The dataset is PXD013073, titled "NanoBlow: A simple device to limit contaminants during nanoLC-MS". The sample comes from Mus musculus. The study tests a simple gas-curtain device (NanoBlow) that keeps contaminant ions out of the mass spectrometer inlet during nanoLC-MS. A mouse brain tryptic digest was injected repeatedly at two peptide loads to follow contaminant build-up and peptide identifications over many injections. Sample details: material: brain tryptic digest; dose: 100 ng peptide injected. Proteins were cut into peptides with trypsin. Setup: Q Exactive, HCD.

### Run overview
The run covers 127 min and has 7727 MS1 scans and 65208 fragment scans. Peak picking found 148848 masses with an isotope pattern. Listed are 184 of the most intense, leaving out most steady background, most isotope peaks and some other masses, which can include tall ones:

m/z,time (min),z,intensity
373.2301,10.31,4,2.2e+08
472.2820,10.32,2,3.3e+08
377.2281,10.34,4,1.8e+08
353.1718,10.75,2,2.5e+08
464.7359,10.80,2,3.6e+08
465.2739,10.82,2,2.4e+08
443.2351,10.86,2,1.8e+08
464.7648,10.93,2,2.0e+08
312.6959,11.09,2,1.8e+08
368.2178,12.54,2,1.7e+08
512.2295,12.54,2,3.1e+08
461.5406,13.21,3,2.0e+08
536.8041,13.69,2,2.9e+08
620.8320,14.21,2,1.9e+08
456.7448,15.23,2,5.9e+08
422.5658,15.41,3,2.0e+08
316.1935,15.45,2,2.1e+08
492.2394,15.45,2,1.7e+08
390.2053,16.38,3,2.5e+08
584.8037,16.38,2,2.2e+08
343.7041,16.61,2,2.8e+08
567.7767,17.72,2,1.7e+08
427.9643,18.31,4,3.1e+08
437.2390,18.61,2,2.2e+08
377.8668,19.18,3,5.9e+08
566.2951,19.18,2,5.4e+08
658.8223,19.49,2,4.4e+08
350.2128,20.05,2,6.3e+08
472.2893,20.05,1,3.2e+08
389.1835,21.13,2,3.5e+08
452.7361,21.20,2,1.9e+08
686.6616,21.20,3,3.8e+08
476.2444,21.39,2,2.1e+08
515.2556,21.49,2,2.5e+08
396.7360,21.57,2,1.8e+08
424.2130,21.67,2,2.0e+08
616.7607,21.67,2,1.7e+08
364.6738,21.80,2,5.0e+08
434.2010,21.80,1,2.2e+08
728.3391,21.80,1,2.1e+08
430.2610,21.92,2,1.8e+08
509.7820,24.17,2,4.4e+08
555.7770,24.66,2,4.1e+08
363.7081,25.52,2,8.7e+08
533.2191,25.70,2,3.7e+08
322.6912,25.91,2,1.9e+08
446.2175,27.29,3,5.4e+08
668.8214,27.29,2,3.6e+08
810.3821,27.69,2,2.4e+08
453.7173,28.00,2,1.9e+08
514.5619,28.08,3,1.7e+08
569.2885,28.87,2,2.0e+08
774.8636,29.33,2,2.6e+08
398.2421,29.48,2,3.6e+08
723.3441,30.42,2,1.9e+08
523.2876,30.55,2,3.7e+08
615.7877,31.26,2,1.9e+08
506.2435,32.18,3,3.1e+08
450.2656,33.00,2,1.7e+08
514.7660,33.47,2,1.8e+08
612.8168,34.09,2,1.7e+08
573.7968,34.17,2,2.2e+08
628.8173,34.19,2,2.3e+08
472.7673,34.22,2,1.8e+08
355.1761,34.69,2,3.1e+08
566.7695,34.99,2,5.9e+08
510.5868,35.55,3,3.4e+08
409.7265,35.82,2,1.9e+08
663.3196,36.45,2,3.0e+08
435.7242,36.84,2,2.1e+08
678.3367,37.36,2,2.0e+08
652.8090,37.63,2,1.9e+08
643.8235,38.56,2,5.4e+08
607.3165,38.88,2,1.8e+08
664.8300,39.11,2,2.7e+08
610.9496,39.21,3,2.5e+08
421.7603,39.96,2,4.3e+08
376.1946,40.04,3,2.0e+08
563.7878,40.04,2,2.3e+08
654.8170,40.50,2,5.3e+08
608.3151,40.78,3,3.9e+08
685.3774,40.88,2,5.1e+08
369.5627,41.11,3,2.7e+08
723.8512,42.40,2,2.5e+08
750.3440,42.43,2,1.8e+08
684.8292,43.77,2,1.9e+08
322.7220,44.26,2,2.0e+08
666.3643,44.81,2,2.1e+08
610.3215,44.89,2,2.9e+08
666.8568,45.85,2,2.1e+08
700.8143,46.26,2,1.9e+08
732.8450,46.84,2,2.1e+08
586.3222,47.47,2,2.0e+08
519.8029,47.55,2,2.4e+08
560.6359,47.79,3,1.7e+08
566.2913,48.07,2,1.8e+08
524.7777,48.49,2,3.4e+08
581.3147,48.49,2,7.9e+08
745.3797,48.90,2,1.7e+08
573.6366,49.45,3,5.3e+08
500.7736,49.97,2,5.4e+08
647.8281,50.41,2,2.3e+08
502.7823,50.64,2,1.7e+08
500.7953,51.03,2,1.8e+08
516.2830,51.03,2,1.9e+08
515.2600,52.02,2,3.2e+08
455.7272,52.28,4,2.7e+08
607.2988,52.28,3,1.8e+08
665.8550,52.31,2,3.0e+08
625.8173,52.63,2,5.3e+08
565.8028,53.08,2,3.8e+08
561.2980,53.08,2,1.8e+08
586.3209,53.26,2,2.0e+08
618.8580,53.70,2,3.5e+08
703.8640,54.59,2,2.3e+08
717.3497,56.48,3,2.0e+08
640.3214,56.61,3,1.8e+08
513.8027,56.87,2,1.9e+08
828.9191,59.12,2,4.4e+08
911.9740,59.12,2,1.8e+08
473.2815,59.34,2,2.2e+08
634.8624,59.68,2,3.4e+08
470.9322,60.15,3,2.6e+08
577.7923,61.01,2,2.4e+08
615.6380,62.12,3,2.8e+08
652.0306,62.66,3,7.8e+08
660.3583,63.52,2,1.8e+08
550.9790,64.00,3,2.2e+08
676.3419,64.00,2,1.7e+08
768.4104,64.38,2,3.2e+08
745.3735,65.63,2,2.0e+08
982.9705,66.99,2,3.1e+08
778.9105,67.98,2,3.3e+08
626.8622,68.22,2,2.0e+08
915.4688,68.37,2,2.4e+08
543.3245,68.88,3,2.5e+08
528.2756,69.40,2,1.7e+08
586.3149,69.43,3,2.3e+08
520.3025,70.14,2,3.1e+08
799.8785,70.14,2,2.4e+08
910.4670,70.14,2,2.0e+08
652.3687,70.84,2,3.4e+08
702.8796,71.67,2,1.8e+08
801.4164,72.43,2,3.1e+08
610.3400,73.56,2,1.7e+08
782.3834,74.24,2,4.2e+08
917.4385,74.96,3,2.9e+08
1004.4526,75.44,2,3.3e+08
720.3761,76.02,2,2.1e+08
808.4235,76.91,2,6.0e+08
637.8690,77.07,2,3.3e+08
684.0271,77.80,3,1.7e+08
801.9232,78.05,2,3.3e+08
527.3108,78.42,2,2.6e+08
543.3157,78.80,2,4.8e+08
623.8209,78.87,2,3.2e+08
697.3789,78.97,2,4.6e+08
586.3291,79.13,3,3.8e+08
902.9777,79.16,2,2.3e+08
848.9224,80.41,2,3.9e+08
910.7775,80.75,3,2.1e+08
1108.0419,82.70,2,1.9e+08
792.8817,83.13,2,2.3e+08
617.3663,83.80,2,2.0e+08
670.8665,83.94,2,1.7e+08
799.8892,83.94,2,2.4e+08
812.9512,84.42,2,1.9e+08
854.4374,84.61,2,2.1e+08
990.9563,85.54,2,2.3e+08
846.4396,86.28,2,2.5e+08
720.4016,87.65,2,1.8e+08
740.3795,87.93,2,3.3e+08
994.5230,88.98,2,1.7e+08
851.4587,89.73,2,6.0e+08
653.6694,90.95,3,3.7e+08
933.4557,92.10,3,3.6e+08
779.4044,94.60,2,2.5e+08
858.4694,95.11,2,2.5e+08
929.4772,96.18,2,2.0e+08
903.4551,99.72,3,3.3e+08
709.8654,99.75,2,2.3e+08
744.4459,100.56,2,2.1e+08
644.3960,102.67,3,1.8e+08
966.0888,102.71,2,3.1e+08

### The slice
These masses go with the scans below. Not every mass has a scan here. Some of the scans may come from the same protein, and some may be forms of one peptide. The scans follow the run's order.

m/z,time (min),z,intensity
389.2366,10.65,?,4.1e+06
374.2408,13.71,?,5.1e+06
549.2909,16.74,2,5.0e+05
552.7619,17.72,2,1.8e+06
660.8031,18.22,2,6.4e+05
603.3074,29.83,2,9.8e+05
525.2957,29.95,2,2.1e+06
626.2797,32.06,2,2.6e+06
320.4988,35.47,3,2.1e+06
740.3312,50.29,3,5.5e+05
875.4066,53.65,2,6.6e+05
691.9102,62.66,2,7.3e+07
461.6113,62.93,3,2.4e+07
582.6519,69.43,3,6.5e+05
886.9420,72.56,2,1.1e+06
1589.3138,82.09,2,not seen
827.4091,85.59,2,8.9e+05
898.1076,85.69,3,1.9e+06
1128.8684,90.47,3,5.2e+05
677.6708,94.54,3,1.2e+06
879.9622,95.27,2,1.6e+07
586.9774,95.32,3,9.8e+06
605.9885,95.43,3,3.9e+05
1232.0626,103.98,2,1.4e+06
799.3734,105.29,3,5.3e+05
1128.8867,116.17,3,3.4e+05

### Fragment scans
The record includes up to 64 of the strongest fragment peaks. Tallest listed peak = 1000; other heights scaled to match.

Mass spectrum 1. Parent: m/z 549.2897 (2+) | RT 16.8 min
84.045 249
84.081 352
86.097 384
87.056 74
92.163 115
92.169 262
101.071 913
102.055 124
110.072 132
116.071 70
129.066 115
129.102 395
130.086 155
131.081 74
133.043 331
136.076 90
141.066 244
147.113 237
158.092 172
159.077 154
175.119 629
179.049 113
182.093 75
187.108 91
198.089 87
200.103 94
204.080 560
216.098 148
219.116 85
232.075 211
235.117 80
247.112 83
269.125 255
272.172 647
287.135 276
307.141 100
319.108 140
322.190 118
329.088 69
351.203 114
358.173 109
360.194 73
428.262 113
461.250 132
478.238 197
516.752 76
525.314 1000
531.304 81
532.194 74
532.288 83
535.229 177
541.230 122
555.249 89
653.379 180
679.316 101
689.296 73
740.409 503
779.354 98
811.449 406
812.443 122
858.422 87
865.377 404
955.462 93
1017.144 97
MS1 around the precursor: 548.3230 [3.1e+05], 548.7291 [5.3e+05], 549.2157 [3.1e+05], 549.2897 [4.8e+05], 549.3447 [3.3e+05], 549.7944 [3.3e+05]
Hits:
1) ASQASQPPGVR - 99%
Protein: Serine/threonine-protein phosphatase 6 regulatory subunit 1 (Ppp6r1, Q7TSI3)
Labelled peaks: y1 +R at 175.119, y4 +PGV at 428.262, y5 +P at 525.314, y6 +Q at 653.379, y7 +S at 740.409, y8 +A at 811.449, b2 +AS at 159.077, b3 +Q at 287.135, b4 +A at 358.173, y1-NH3 at 158.092, y9-H2O++ at 461.250, b2-H2O at 141.066, b3-H2O at 269.125, b6-H2O at 555.249, a2 at 131.081, int. PPGV at 351.203, immonium Q-NH3 at 84.045, immonium Q at 101.071

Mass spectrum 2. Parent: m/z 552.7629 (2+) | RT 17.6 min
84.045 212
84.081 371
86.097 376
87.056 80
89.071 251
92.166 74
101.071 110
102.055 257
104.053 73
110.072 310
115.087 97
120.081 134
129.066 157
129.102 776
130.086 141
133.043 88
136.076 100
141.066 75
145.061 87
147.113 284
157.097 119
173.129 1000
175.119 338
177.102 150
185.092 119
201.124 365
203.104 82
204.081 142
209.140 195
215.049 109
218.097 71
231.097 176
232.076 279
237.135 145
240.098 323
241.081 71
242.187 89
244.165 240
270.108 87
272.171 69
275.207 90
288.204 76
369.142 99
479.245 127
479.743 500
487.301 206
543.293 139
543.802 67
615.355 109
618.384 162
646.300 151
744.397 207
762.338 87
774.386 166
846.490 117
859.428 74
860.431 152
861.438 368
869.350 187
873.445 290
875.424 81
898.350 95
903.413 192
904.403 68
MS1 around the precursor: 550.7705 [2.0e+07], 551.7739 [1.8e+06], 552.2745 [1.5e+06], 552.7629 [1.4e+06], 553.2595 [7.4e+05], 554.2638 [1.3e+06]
Hits:
1) AC[+57.0215]EEQGAALR - 99%
Protein: Isoform 3 of Echinoderm microtubule-associated protein-like 2 (Eml2, Q7TNG5-3)
Labelled peaks: y1 +R at 175.119, y2 +L at 288.204, y5 +GAA at 487.301, y6 +Q at 615.355, y7 +E at 744.397, y8 +E at 873.445, b2 +AC[+57.0215] at 232.076, a2 at 204.081, immonium E-H2O at 84.045, immonium L/I at 86.097, immonium Q at 101.071, immonium E at 102.055, immonium C(cam) at 133.043

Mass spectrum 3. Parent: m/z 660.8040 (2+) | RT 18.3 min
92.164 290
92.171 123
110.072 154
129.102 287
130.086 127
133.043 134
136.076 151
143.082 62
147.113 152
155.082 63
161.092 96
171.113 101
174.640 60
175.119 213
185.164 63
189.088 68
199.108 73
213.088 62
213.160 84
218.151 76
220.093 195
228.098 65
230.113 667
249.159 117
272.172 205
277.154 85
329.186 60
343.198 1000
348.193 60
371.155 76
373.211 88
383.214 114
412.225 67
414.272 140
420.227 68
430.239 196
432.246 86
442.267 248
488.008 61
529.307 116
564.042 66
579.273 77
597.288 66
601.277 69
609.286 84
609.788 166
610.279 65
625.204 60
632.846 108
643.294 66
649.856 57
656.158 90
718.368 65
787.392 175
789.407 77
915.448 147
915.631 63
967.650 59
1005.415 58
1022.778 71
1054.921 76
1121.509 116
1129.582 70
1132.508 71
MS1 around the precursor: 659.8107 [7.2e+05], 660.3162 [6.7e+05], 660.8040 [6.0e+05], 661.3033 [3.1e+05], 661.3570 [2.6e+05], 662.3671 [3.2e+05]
Hits:
1) TSGC[+57.0215]QEEVGTPR - 99%
Protein: DENN domain-containing protein 4B (Dennd4b, Q3U1Y4)
Labelled peaks: y1 +R at 175.119, y2 +P at 272.172, y4 +GT at 430.239, y5 +V at 529.307, y7 +EE at 787.392, y8 +Q at 915.448, y10 +GC[+57.0215] at 1132.508, y11++ +S at 610.279, b2 +TS at 189.088, y4-H2O at 412.225, y11-H2O++ at 601.277, b3-H2O at 228.098, a2 at 161.092, immonium C(cam) at 133.043

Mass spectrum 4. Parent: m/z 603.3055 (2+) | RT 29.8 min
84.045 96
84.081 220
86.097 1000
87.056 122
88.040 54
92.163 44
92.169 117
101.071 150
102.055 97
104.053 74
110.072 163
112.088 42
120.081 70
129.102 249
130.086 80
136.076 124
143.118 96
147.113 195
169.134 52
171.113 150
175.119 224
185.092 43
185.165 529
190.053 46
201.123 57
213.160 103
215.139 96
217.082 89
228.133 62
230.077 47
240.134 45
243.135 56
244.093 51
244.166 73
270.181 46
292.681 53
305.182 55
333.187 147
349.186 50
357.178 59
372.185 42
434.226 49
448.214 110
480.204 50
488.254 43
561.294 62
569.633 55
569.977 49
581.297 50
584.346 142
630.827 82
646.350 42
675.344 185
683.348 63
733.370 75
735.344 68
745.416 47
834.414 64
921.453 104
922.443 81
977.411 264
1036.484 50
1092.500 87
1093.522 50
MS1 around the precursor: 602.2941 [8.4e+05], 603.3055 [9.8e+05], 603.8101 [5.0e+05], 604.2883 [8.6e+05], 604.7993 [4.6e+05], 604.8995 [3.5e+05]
Hits:
1) LGNSTDALESAK - 99%
Protein: Peroxisomal membrane protein 11B (Pex11b, Q9Z210)
Labelled peaks: y1 +K at 147.113, y3 +SA at 305.182, y4 +E at 434.226, y7 +DAL at 733.370, y8 +T at 834.414, y9 +S at 921.453, y11 +GN at 1092.500, b2 +LG at 171.113, b4 +NS at 372.185, y1-H2O at 129.102, y1-NH3 at 130.086, y2-NH3 at 201.123, a2 at 143.118, immonium E-H2O at 84.045, immonium K-NH3 at 84.081, immonium L/I at 86.097, immonium N at 87.056, immonium D at 88.040, immonium E at 102.055

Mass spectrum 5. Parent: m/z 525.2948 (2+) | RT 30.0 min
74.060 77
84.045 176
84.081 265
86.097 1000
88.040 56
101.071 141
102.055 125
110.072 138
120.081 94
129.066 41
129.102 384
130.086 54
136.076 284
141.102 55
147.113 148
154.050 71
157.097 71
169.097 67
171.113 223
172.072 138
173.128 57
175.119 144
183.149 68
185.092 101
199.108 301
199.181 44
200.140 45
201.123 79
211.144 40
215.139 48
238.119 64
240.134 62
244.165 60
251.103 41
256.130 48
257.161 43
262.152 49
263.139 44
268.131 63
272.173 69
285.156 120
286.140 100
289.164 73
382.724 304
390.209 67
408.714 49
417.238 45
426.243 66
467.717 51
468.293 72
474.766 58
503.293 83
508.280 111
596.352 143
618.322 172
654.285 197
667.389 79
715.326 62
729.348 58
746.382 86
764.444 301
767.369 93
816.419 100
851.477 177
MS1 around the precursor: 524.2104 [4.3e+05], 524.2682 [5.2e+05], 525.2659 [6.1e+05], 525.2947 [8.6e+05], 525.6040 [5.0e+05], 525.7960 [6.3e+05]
Hits:
1) TPSPAAGPVPR - 99%
Protein: Inactive phospholipase C-like protein 2 (Plcl2, Q8K394)
Labelled peaks: y1 +R at 175.119, y2 +P at 272.173, y4 +PV at 468.293, y6 +AG at 596.352, y7 +A at 667.389, y8 +P at 764.444, y8++ at 382.724, y9 +S at 851.477, y9++ at 426.243, y10++ +P at 474.766, b2 +TP at 199.108, b3 +S at 286.140, y9-H2O++ at 417.238, b3-H2O at 268.131, a1 at 74.060, a2 at 171.113, int. SPA-H2O at 238.119, int. PAA at 240.134, int. SPA at 256.130
Probably mixed in: AKEEQELQDIQSR (3+, m/z 525.27): b2 at 200.140, y2 at 262.152, y3 at 390.209, y4 at 503.293, y5 at 618.322, b6 at 715.326, y6 at 746.382

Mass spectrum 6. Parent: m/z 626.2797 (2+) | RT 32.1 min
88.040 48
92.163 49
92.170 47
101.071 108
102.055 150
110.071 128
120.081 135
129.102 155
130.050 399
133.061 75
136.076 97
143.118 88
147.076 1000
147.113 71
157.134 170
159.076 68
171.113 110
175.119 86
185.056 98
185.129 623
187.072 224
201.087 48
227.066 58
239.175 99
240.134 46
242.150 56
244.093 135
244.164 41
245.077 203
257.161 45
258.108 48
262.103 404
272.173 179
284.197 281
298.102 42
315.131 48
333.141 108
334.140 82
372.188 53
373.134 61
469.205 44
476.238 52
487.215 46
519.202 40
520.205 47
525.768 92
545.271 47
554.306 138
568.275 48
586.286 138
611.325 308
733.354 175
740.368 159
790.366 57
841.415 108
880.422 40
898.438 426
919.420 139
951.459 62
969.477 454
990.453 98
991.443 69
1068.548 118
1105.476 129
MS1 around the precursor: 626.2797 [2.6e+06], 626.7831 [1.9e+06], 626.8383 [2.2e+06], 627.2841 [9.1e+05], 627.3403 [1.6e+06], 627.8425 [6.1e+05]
Hits:
1) KQN[+0.9840]DVFGEADQ - 98%
Protein: Rab GDP dissociation inhibitor alpha (Gdi1, P50396)
Labelled peaks: y1 +Q at 147.076, y2 +D at 262.103, y3 +A at 333.141, y5 +GE at 519.202, b2 +KQ at 257.161, b3 +N[+0.9840] at 372.188, b4 +D at 487.215, b5 +V at 586.286, b6 +F at 733.354, b7 +G at 790.366, b8 +E at 919.420, b9 +A at 990.453, b10 +D at 1105.476, y1-NH3 at 130.050, y2-H2O at 244.093, y2-NH3 at 245.077, y3-H2O at 315.131, b2-NH3 at 240.134, b4-H2O at 469.205, b5-H2O at 568.275, int. GEA at 258.108, int. FGE at 334.140, int. GEAD at 373.134, immonium D at 88.040, immonium Q at 101.071, immonium E at 102.055, immonium F at 120.081

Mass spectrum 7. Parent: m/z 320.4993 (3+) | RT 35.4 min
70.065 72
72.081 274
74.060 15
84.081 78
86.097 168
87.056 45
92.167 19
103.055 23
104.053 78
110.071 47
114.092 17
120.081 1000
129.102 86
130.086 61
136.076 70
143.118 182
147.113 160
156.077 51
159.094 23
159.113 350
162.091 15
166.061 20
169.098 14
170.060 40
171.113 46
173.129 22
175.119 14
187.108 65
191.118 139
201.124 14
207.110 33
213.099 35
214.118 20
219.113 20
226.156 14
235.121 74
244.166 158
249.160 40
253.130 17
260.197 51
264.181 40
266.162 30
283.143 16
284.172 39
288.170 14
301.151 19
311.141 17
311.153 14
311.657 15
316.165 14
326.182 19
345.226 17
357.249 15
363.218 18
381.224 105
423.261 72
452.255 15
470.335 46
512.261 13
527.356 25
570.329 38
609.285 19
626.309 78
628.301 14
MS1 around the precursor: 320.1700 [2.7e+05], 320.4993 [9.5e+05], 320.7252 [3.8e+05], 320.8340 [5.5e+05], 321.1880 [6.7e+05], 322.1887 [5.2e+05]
Hits:
1) FSVNMPHK - 99%
Protein: Protein kinase C epsilon type (Prkce, P16054)
Labelled peaks: y1 +K at 147.113, y1++ at 74.060, y2 +H at 284.172, y3 +P at 381.224, y3++ at 191.118, y4 +M at 512.261, y5 +N at 626.309, y1-H2O at 129.102, y1-NH3 at 130.086, y2-H2O at 266.162, y5-NH3 at 609.285, b3-H2O at 316.165, a2 at 207.110, int. SV-CO at 159.113, int. SV-H2O at 169.098, int. SV at 187.108, int. VN at 214.118, int. PH at 235.121, int. SVN at 301.151, immonium P at 70.065, immonium V at 72.081, immonium K-NH3 at 84.081, immonium N at 87.056, immonium M at 104.053, immonium H at 110.071, immonium F at 120.081

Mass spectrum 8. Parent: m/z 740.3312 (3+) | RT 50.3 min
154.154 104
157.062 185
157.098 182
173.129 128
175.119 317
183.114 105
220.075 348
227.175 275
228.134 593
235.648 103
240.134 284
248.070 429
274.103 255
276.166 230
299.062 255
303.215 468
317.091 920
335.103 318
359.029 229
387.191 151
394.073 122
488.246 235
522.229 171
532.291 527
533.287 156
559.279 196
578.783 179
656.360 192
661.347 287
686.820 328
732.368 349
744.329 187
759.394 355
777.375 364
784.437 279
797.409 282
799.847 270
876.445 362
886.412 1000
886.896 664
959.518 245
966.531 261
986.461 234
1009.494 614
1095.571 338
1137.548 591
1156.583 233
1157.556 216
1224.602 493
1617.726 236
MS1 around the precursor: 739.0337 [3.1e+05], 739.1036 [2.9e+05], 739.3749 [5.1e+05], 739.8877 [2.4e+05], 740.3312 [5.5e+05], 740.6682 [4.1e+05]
Hits:
1) C[+57.0215]SSIGVQDSEFPDHQPYPR - 99%
Protein: Disks large-associated protein 2 (Dlgap2, Q8BJ42)
Labelled peaks: y1 +R at 175.119, y4 +PYP at 532.291, y6 +HQ at 797.409, y8 +PD at 1009.494, y9++ +F at 578.783, y11++ +SE at 686.820, y12++ +D at 744.329, y15++ +GVQ at 886.412, y17++ +SI at 986.461, b2 +C[+57.0215]S at 248.070, b3 +S at 335.103, y13-NH3++ at 799.847, b3-H2O at 317.091, a2 at 220.075

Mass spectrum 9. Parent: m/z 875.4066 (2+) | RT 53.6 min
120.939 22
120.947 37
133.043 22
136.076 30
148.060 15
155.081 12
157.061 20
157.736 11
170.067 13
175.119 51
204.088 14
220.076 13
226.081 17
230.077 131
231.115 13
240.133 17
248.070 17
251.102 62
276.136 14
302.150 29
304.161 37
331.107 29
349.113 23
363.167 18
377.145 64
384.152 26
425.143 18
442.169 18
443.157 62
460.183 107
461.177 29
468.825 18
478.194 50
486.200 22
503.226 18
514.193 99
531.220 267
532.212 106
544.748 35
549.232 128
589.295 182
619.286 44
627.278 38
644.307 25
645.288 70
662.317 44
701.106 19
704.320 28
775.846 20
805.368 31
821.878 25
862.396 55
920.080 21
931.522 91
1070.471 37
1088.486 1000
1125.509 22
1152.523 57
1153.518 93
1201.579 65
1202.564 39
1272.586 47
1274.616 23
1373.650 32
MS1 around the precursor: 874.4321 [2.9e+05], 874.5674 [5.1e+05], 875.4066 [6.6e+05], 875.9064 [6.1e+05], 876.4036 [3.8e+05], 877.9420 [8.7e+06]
Hits:
1) DNFTAIPEGTN[+0.9840]GVEER - 99%
Protein: Dihydropyrimidinase-related protein 3 (Dpysl3, Q62188)
Labelled peaks: y1 +R at 175.119, y2 +E at 304.161, y5 +GVE at 589.295, y6 +N[+0.9840] at 704.320, y7 +T at 805.368, y8 +G at 862.396, y10 +PE at 1088.486, y10++ at 544.748, y11 +I at 1201.579, y13 +TA at 1373.650, b2 +DN at 230.077, b3 +F at 377.145, b4 +T at 478.194, b5 +A at 549.232, b6 +I at 662.317, y10-H2O at 1070.471, b4-H2O at 460.183, b5-H2O at 531.220, b6-H2O at 644.307, b6-NH3 at 645.288, int. NFT at 363.167

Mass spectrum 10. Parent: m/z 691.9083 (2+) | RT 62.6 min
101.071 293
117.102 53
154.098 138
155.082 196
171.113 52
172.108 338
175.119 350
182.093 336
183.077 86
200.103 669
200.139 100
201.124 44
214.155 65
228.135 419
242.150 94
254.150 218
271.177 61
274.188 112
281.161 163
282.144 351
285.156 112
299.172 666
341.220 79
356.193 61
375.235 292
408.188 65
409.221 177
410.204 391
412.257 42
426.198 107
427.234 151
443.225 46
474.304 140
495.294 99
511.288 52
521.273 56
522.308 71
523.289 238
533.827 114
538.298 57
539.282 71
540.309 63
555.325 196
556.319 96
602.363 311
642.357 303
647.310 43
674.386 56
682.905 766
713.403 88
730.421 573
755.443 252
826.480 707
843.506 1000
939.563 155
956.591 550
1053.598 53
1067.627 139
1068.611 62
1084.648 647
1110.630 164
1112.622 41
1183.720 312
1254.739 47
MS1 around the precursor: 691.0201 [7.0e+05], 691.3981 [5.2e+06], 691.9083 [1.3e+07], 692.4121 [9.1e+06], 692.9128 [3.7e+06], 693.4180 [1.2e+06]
Hits:
1) QAVQILQQVTVR - 99%
Protein: Endophilin-A1 (Sh3gl2, Q62420)
Labelled peaks: y1 +R at 175.119, y2 +V at 274.188, y3 +T at 375.235, y4 +V at 474.304, y5 +Q at 602.363, y6 +Q at 730.421, y7 +L at 843.506, y8 +I at 956.591, y9 +Q at 1084.648, y10 +V at 1183.720, b2 +QA at 200.103, b3 +V at 299.172, b4 +Q at 427.234, y7-NH3 at 826.480, y8-NH3 at 939.563, y9-NH3 at 1067.627, y9-H2O++ at 533.827, b2-H2O at 182.093, b2-NH3 at 183.077, b3-H2O at 281.161, b3-NH3 at 282.144, b4-H2O at 409.221, b4-NH3 at 410.204, b5-H2O at 522.308, b5-NH3 at 523.289, a1 at 101.071, a2 at 172.108, a3 at 271.177, prec-H2O++ at 682.905, int. AV at 171.113, int. VQ-CO at 200.139, int. VT at 201.124, int. QI-CO at 214.155, int. VQ at 228.135, int. QI at 242.150, int. VQI at 341.220, int. QQV at 356.193, int. AVQI at 412.257
Probably mixed in: ASIGNIALSPSPVR (2+, m/z 691.40): b5 at 443.225, y5 at 555.325, y6 at 642.357, y7 at 755.443, y11 at 1110.630

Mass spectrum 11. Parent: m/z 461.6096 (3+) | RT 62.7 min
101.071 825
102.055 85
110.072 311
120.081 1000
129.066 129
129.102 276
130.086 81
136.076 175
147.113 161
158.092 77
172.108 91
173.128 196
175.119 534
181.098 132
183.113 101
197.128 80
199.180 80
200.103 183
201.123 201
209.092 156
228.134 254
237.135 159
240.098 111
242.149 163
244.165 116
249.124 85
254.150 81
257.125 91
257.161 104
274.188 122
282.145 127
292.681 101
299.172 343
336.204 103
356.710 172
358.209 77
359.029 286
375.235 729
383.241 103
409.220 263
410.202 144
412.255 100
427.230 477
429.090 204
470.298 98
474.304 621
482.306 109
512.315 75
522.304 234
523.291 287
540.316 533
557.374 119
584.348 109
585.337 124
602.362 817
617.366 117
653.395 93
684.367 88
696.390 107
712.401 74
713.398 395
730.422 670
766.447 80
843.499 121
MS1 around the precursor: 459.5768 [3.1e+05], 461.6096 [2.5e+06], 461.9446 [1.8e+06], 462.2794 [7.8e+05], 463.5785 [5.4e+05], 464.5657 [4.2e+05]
Same neutral mass as scan 10, at another charge and at about the same time. The peaks in common include that scan's b4, y1, y2, y3, y4, y5, y6 and y7.
Hits:
1) QAVQILQQVTVR - 99%
Protein: Endophilin-A1 (Sh3gl2, Q62420)
Labelled peaks: y1 +R at 175.119, y2 +V at 274.188, y3 +T at 375.235, y4 +V at 474.304, y5 +Q at 602.362, y6 +Q at 730.422, y7 +L at 843.499, b2 +QA at 200.103, b3 +V at 299.172, b4 +Q at 427.230, b5 +I at 540.316, b6 +L at 653.395, y1-NH3 at 158.092, y2-NH3 at 257.161, y3-NH3 at 358.209, y5-H2O at 584.348, y5-NH3 at 585.337, y5-H2O++ at 292.681, y6-NH3 at 713.398, y6-H2O++ at 356.710, b3-NH3 at 282.145, b4-H2O at 409.220, b4-NH3 at 410.202, b5-H2O at 522.304, b5-NH3 at 523.291, a1 at 101.071, a2 at 172.108, int. VT-CO at 173.128, int. VT-H2O at 183.113, int. VT at 201.123, int. VQ at 228.134, int. QI at 242.149, int. QQ at 257.125, int. AVQI at 412.255

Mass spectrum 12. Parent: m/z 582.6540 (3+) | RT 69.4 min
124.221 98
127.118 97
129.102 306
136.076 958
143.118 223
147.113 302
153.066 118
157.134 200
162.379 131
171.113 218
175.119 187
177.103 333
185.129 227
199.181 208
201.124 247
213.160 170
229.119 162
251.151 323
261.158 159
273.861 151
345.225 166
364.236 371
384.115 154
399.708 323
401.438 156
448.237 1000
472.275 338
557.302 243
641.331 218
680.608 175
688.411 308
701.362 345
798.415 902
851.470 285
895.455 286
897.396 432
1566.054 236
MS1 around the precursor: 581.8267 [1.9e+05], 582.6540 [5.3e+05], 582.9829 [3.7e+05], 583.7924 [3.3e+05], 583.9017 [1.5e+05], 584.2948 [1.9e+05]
Hits:
1) IHLPLNYPPGSPDLGR - 99%
Protein: Protocadherin 1 (Pcdh1, F7BJK1)
Labelled peaks: y1 +R at 175.119, y3 +LG at 345.225, y5 +PD at 557.302, y7 +GS at 701.362, y8 +P at 798.415, y8++ at 399.708, y9 +P at 895.455, y9++ at 448.237, b2 +IH at 251.151, b3 +L at 364.236, b6 +PLN at 688.411, b7 +Y at 851.470, int. LG-CO at 143.118, int. LG at 171.113, int. DL-CO at 201.124, int. DL at 229.119, immonium Y at 136.076

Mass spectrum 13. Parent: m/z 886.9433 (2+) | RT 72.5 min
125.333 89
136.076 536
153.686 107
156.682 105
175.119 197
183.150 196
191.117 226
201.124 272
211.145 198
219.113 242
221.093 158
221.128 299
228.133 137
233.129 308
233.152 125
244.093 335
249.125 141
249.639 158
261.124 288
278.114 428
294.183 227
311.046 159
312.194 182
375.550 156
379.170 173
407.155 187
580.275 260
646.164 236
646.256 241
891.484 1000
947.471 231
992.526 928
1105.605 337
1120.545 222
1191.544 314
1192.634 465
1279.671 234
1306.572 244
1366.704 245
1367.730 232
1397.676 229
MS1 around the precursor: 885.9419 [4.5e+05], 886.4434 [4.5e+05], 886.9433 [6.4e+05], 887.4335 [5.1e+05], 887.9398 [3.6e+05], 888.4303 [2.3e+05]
Hits:
1) YGGESSSITPLEELYK - 99%
Protein: Rab GDP dissociation inhibitor alpha (Gdi1, P50396)
Labelled peaks: y7 at 891.484, y8 +T at 992.526, y9 +I at 1105.605, y10 +S at 1192.634, y11 +S at 1279.671, y12 +S at 1366.704, b2 +YG at 221.093, b3 +G at 278.114, b4 +E at 407.155, int. PL-CO at 183.150, int. SI at 201.124, int. PL at 211.145, int. GGE at 244.093, immonium Y at 136.076

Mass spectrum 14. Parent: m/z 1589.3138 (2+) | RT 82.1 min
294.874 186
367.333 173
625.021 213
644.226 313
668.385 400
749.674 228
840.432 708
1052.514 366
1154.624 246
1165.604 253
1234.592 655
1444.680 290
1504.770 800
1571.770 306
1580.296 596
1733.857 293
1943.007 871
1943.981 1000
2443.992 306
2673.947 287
Hits: no reliable match

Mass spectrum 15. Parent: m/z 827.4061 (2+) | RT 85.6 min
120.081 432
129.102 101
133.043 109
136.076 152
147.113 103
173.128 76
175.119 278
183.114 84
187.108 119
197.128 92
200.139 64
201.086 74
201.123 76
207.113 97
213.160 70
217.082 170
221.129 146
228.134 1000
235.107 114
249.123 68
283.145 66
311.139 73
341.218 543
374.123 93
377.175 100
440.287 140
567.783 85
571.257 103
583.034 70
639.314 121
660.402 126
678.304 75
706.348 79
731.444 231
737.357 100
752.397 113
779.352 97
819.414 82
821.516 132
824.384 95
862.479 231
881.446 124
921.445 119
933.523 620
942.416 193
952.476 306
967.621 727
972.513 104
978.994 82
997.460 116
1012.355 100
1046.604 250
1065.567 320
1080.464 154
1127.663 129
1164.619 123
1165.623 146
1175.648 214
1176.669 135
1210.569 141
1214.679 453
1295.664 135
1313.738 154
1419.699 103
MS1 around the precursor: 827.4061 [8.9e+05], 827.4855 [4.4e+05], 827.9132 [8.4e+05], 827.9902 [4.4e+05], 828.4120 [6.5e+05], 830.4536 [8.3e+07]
Hits:
1) GTAEMVLAELYVSDR - 90%
Protein: Asparagine--tRNA ligase, cytoplasmic (Nars1, Q8BP47)
Labelled peaks: y1 +R at 175.119, y3 +SD at 377.175, y5 +YV at 639.314, y6 +L at 752.397, y7 +E at 881.446, y8 +A at 952.476, y9 +L at 1065.567, y10 +V at 1164.619, y11 +M at 1295.664, b6-H2O at 571.257, immonium Y at 136.076, y10 isotope at 1165.623

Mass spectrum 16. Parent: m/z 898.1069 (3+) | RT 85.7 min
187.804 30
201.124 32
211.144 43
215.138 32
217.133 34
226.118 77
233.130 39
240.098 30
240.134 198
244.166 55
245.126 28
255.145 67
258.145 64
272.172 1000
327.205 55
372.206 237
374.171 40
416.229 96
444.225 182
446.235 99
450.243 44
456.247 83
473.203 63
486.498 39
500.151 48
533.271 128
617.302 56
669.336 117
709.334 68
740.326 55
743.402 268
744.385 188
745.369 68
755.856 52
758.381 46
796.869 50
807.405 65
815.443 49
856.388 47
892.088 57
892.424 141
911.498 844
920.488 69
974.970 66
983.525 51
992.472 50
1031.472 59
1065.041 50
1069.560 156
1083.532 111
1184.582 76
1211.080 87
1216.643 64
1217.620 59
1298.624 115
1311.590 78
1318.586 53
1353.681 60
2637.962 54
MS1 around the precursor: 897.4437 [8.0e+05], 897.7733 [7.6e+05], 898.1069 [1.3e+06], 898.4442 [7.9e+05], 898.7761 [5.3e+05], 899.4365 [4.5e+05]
Hits:
1) [-17.0265]-QPLSHYFINSSHNTYLIEDQFR - 90%
Protein: Inactive phospholipase C-like protein 2 (Plcl2, Q8K394)
Labelled peaks: y3 +QFR at 450.243, y6 +IED at 807.405, y7 +L at 920.488, y9 +TY at 1184.582, y10 +N at 1298.624, y16++ at 992.472, b6 at 709.334, b7 +F at 856.388, b9 +IN at 1083.532, b9-H2O++ at 533.271, b14-NH3++ at 796.869, prec-H2O+++ at 892.088, prec-NH3+++ at 892.424

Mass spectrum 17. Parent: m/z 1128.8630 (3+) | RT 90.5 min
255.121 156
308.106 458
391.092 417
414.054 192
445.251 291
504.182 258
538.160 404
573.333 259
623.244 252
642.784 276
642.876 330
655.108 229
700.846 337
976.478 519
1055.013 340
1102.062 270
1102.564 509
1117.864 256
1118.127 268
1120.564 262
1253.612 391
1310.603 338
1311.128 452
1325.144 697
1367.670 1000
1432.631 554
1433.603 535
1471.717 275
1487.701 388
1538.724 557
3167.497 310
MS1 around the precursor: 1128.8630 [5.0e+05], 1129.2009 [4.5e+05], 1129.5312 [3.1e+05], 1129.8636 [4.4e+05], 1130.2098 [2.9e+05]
Hits: no confident match

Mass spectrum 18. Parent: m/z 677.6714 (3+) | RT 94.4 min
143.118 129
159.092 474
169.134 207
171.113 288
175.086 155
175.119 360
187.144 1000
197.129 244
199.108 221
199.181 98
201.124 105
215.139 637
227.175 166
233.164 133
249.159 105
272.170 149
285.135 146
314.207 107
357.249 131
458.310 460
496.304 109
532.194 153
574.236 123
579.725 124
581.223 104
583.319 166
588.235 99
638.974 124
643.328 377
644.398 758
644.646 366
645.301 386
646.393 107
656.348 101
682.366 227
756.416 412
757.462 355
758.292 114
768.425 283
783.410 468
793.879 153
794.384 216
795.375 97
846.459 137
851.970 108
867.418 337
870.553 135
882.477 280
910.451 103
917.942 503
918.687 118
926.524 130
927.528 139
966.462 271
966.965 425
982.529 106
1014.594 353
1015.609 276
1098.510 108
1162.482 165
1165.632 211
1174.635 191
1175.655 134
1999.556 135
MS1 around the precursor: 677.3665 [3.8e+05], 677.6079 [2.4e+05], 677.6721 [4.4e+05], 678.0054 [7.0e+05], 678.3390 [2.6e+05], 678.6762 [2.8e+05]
Hits:
1) VPTFC[+57.0215]DHC[+57.0215]GSLLWGLLR - 99%
Protein: Protein kinase C epsilon type (Prkce, P16054)
Labelled peaks: y1 +R at 175.119, y4 +GLL at 458.310, y5 +W at 644.398, y6 +L at 757.462, y7 +L at 870.553, y9 +GS at 1014.594, y10 +C[+57.0215] at 1174.635, y11++ +H at 656.348, y13++ +C[+57.0215]D at 793.879, y14++ +F at 867.418, y15++ +T at 917.942, y16++ +P at 966.462, y16+++ at 644.646, b2 +VP at 197.129, b10++ at 581.223, a2 at 169.134, int. SLL at 314.207, int. PTFC[+57.0215]DH at 758.292, immonium W at 159.092, y13++ isotope at 794.384, y16++ isotope at 966.965

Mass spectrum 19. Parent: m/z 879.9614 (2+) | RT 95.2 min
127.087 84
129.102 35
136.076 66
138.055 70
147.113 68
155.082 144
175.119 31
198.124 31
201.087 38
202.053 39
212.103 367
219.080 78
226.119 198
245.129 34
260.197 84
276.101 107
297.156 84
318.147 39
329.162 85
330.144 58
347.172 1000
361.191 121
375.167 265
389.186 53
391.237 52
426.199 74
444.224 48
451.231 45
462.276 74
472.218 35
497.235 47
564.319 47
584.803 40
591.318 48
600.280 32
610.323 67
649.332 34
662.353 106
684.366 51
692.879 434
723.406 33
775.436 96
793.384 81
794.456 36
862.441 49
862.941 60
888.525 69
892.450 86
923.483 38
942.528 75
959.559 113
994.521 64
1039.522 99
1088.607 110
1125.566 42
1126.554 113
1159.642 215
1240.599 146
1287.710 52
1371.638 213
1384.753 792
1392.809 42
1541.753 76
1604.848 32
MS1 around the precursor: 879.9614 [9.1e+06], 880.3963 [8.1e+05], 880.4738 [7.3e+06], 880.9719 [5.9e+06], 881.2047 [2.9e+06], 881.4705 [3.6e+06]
Hits:
1) GPGYPQAEALLAEAMLK - 99%
Protein: Endophilin-A1 (Sh3gl2, Q62420)
Labelled peaks: y1 +K at 147.113, y2 +L at 260.197, y3 +M at 391.237, y4 +A at 462.276, y5 +E at 591.318, y6 +A at 662.353, y7 +L at 775.436, y8 +L at 888.525, y9 +A at 959.559, y10 +E at 1088.607, y11 +A at 1159.642, y12 +Q at 1287.710, y13 +P at 1384.753, y13++ at 692.879, y15 +GY at 1604.848, b2 +GP at 155.082, b3 +G at 212.103, b4 +Y at 375.167, b5 +P at 472.218, b6 +Q at 600.280, y1-H2O at 129.102, y9-NH3 at 942.528, y13-NH3++ at 684.366, a2 at 127.087, a4 at 347.172, a5 at 444.224, int. PQ-CO at 198.124, int. AE at 201.087, int. PQ at 226.119, int. PQA at 297.156, int. PGY at 318.147, int. PQAE at 426.199, int. PQAEA at 497.235, int. PQAEAL at 610.323, immonium Y at 136.076

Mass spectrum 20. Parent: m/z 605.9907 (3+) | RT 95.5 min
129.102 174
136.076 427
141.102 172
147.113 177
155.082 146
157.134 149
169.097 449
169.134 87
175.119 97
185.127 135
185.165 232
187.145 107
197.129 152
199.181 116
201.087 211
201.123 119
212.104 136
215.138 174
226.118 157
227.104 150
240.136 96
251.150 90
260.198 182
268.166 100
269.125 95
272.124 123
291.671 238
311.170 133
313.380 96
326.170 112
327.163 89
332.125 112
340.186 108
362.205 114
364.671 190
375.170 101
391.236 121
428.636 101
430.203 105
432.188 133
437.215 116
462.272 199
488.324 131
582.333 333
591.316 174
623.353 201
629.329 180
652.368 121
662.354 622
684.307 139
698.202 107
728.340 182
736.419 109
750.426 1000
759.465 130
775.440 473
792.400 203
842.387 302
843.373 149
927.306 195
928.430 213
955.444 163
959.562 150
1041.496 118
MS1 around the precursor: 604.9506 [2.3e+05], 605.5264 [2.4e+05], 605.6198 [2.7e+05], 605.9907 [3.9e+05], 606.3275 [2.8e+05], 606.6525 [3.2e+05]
Relative to scan 19, this peptide measures about 57.04 Da heavier. Recurring here: that scan's y1, y2, y3, y4, y5, y6, y7 and y9.
Hits:
1) [+57.0215]-GPGYPQAEALLAEAMLK - 60%
Protein: Endophilin-A1 (Sh3gl2, Q62420), if the peptide is right
Labelled peaks: y1 +K at 147.113, y2 +L at 260.198, y3 +M at 391.236, y4 +A at 462.272, y5 +E at 591.316, y6 +A at 662.354, y7 +L at 775.440, y9 +AL at 959.562, b2 +[+57.0215]-GP at 212.104, b3 +G at 269.125, b4 +Y at 432.188, b7 +PQA at 728.340, b9 +EA at 928.430, b10 +L at 1041.496, y1-H2O at 129.102, int. AEA at 272.124, int. EAM at 332.125, immonium Y at 136.076

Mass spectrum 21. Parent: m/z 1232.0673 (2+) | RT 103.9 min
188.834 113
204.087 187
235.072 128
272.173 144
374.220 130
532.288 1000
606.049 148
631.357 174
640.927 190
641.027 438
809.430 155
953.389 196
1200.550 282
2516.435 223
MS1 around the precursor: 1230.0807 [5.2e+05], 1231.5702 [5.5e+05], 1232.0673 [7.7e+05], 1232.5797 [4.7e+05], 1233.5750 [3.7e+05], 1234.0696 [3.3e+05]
Hits:
1) SRC[+57.0215]SSIGVQDSEFPDHQPYPR via the M+1 peak - 55%
Protein: Disks large-associated protein 2 (Dlgap2, Q8BJ42), if the peptide is right
Labelled peaks: y2 +PR at 272.173, y4 +PY at 532.288

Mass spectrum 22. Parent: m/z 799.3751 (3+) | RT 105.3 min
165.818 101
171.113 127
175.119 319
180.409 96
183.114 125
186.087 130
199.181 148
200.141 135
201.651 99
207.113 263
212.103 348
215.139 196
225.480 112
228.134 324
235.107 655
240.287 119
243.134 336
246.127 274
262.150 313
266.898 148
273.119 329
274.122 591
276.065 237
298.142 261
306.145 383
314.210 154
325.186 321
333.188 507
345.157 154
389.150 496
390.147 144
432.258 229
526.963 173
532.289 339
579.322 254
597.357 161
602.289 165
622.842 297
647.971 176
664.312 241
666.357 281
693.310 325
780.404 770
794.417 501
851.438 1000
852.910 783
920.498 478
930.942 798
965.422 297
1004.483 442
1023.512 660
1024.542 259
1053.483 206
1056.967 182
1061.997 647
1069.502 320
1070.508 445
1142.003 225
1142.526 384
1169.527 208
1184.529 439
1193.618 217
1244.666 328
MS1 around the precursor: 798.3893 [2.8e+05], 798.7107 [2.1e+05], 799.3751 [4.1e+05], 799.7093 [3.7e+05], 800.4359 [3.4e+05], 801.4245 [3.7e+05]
Hits:
1) LC[+57.0215]DFGVSGQLIDSMANSFVGTR and a sodium ion in place of a proton (+21.982 Da), position not fixed by the fragments - 90%
Protein: Dual specificity mitogen-activated protein kinase kinase 1 (Map2k1, P31938) (or a close relative)
Labelled peaks: y1 +R at 175.119, y3 +GT at 333.188, y4 +V at 432.258, y5 +F at 579.322, y6 +S at 666.357, y7 +N at 780.404, y8 +A at 851.438, y10 +SM at 1069.502, y16++ at 852.910, y18++ +GV at 930.942, y19++ +F at 1004.483, y20++ +D at 1061.997, y21++ +C[+57.0215] at 1142.003, b2 +LC[+57.0215] at 274.122, b3 +D at 389.150, y20-NH3++ at 1053.483, a2 at 246.127, int. GQ at 186.087, int. SF-CO at 207.113, int. SF at 235.107, int. SGQ at 273.119, int. C[+57.0215]D at 276.065

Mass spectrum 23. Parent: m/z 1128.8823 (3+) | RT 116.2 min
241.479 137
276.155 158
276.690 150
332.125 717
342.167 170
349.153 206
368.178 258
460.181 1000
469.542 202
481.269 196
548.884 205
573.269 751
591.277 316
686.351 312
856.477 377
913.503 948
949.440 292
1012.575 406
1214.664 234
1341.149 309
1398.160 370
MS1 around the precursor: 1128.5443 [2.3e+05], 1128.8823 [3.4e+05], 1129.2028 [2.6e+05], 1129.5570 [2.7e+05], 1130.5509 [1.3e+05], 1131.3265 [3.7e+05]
Hits:
1) IEGC[+57.0215]IIGFDEYMNLVLDDAEEIHSKTKSR via the M+2 peak - 35%
2) IEGC[+57.0215]IIGFDEYMN[+0.9840]LVLDDAEEIHSKTKSR via the M+1 peak - 25%
Deamidation and a 13C precursor both add about 1 Da.
Protein: Small nuclear ribonucleoprotein E (Snrpe, P62305), if the peptide is right
Labelled peaks (best match): y10 at 1214.664, b4 at 460.181, b5 +I at 573.269, b6 +I at 686.351

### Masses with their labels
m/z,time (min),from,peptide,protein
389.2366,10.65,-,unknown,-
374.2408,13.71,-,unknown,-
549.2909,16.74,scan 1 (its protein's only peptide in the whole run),ASQASQPPGVR,Ppp6r1 (rests on one peptide)
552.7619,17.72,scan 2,AC[+57.0215]EEQGAALR,Eml2
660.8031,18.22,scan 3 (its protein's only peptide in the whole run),TSGC[+57.0215]QEEVGTPR,Dennd4b (rests on one peptide)
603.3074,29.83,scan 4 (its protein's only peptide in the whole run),LGNSTDALESAK,Pex11b (rests on one peptide)
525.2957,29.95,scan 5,TPSPAAGPVPR,Plcl2
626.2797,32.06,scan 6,KQN[+0.9840]DVFGEADQ,Gdi1
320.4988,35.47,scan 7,FSVNMPHK,Prkce
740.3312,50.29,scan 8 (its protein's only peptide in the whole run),C[+57.0215]SSIGVQDSEFPDHQPYPR,Dlgap2 (rests on one peptide)
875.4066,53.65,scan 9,DNFTAIPEGTN[+0.9840]GVEER,Dpysl3
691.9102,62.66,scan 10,QAVQILQQVTVR,Sh3gl2
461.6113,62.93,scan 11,QAVQILQQVTVR,Sh3gl2
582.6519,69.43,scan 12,IHLPLNYPPGSPDLGR,Pcdh1
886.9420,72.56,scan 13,YGGESSSITPLEELYK,Gdi1
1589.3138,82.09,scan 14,unknown,-
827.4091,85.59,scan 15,GTAEMVLAELYVSDR,Nars1
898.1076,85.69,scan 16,[-17.0265]-QPLSHYFINSSHNTYLIEDQFR,Plcl2
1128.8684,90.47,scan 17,unknown,-
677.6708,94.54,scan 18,VPTFC[+57.0215]DHC[+57.0215]GSLLWGLLR,Prkce
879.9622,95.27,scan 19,GPGYPQAEALLAEAMLK,Sh3gl2
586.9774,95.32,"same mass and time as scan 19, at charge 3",GPGYPQAEALLAEAMLK,Sh3gl2
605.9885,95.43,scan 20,[+57.0215]-GPGYPQAEALLAEAMLK (uncertain),"Sh3gl2, if the peptide is right"
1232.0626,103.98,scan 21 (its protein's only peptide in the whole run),SRC[+57.0215]SSIGVQDSEFPDHQPYPR via the M+1 peak (uncertain),"Dlgap2, if the peptide is right (rests on one peptide)"
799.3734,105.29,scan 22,LC[+57.0215]DFGVSGQLIDSMANSFVGTR + a sodium ion in place of a proton (+21.982 Da) (site open),Map2k1 (or a close relative)
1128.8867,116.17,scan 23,IEGC[+57.0215]IIGFDEYMNLVLDDAEEIHSKTKSR via the M+2 peak (only a guess),"Snrpe, if the peptide is right"

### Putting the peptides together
- Scans 5 and 16: 2 peptides of Inactive phospholipase C-like protein 2 (Plcl2, Q8K394). These scans cover residues 85-95 and 431-452 of its 1128 residues.
- Scans 6 and 13: 2 peptides of Rab GDP dissociation inhibitor alpha (Gdi1, P50396). These scans cover residues 39-54 and 437-447 of its 447 residues.
- Scans 7 and 18: 2 peptides of Protein kinase C epsilon type (Prkce, P16054). These scans cover residues 237-244 and 252-268 of its 737 residues.
- Scans 10, 11 and 19: 2 peptides of Endophilin-A1 (Sh3gl2, Q62420). These scans cover residues 83-99 and 228-239 of its 352 residues. Scan 20 may belong here too.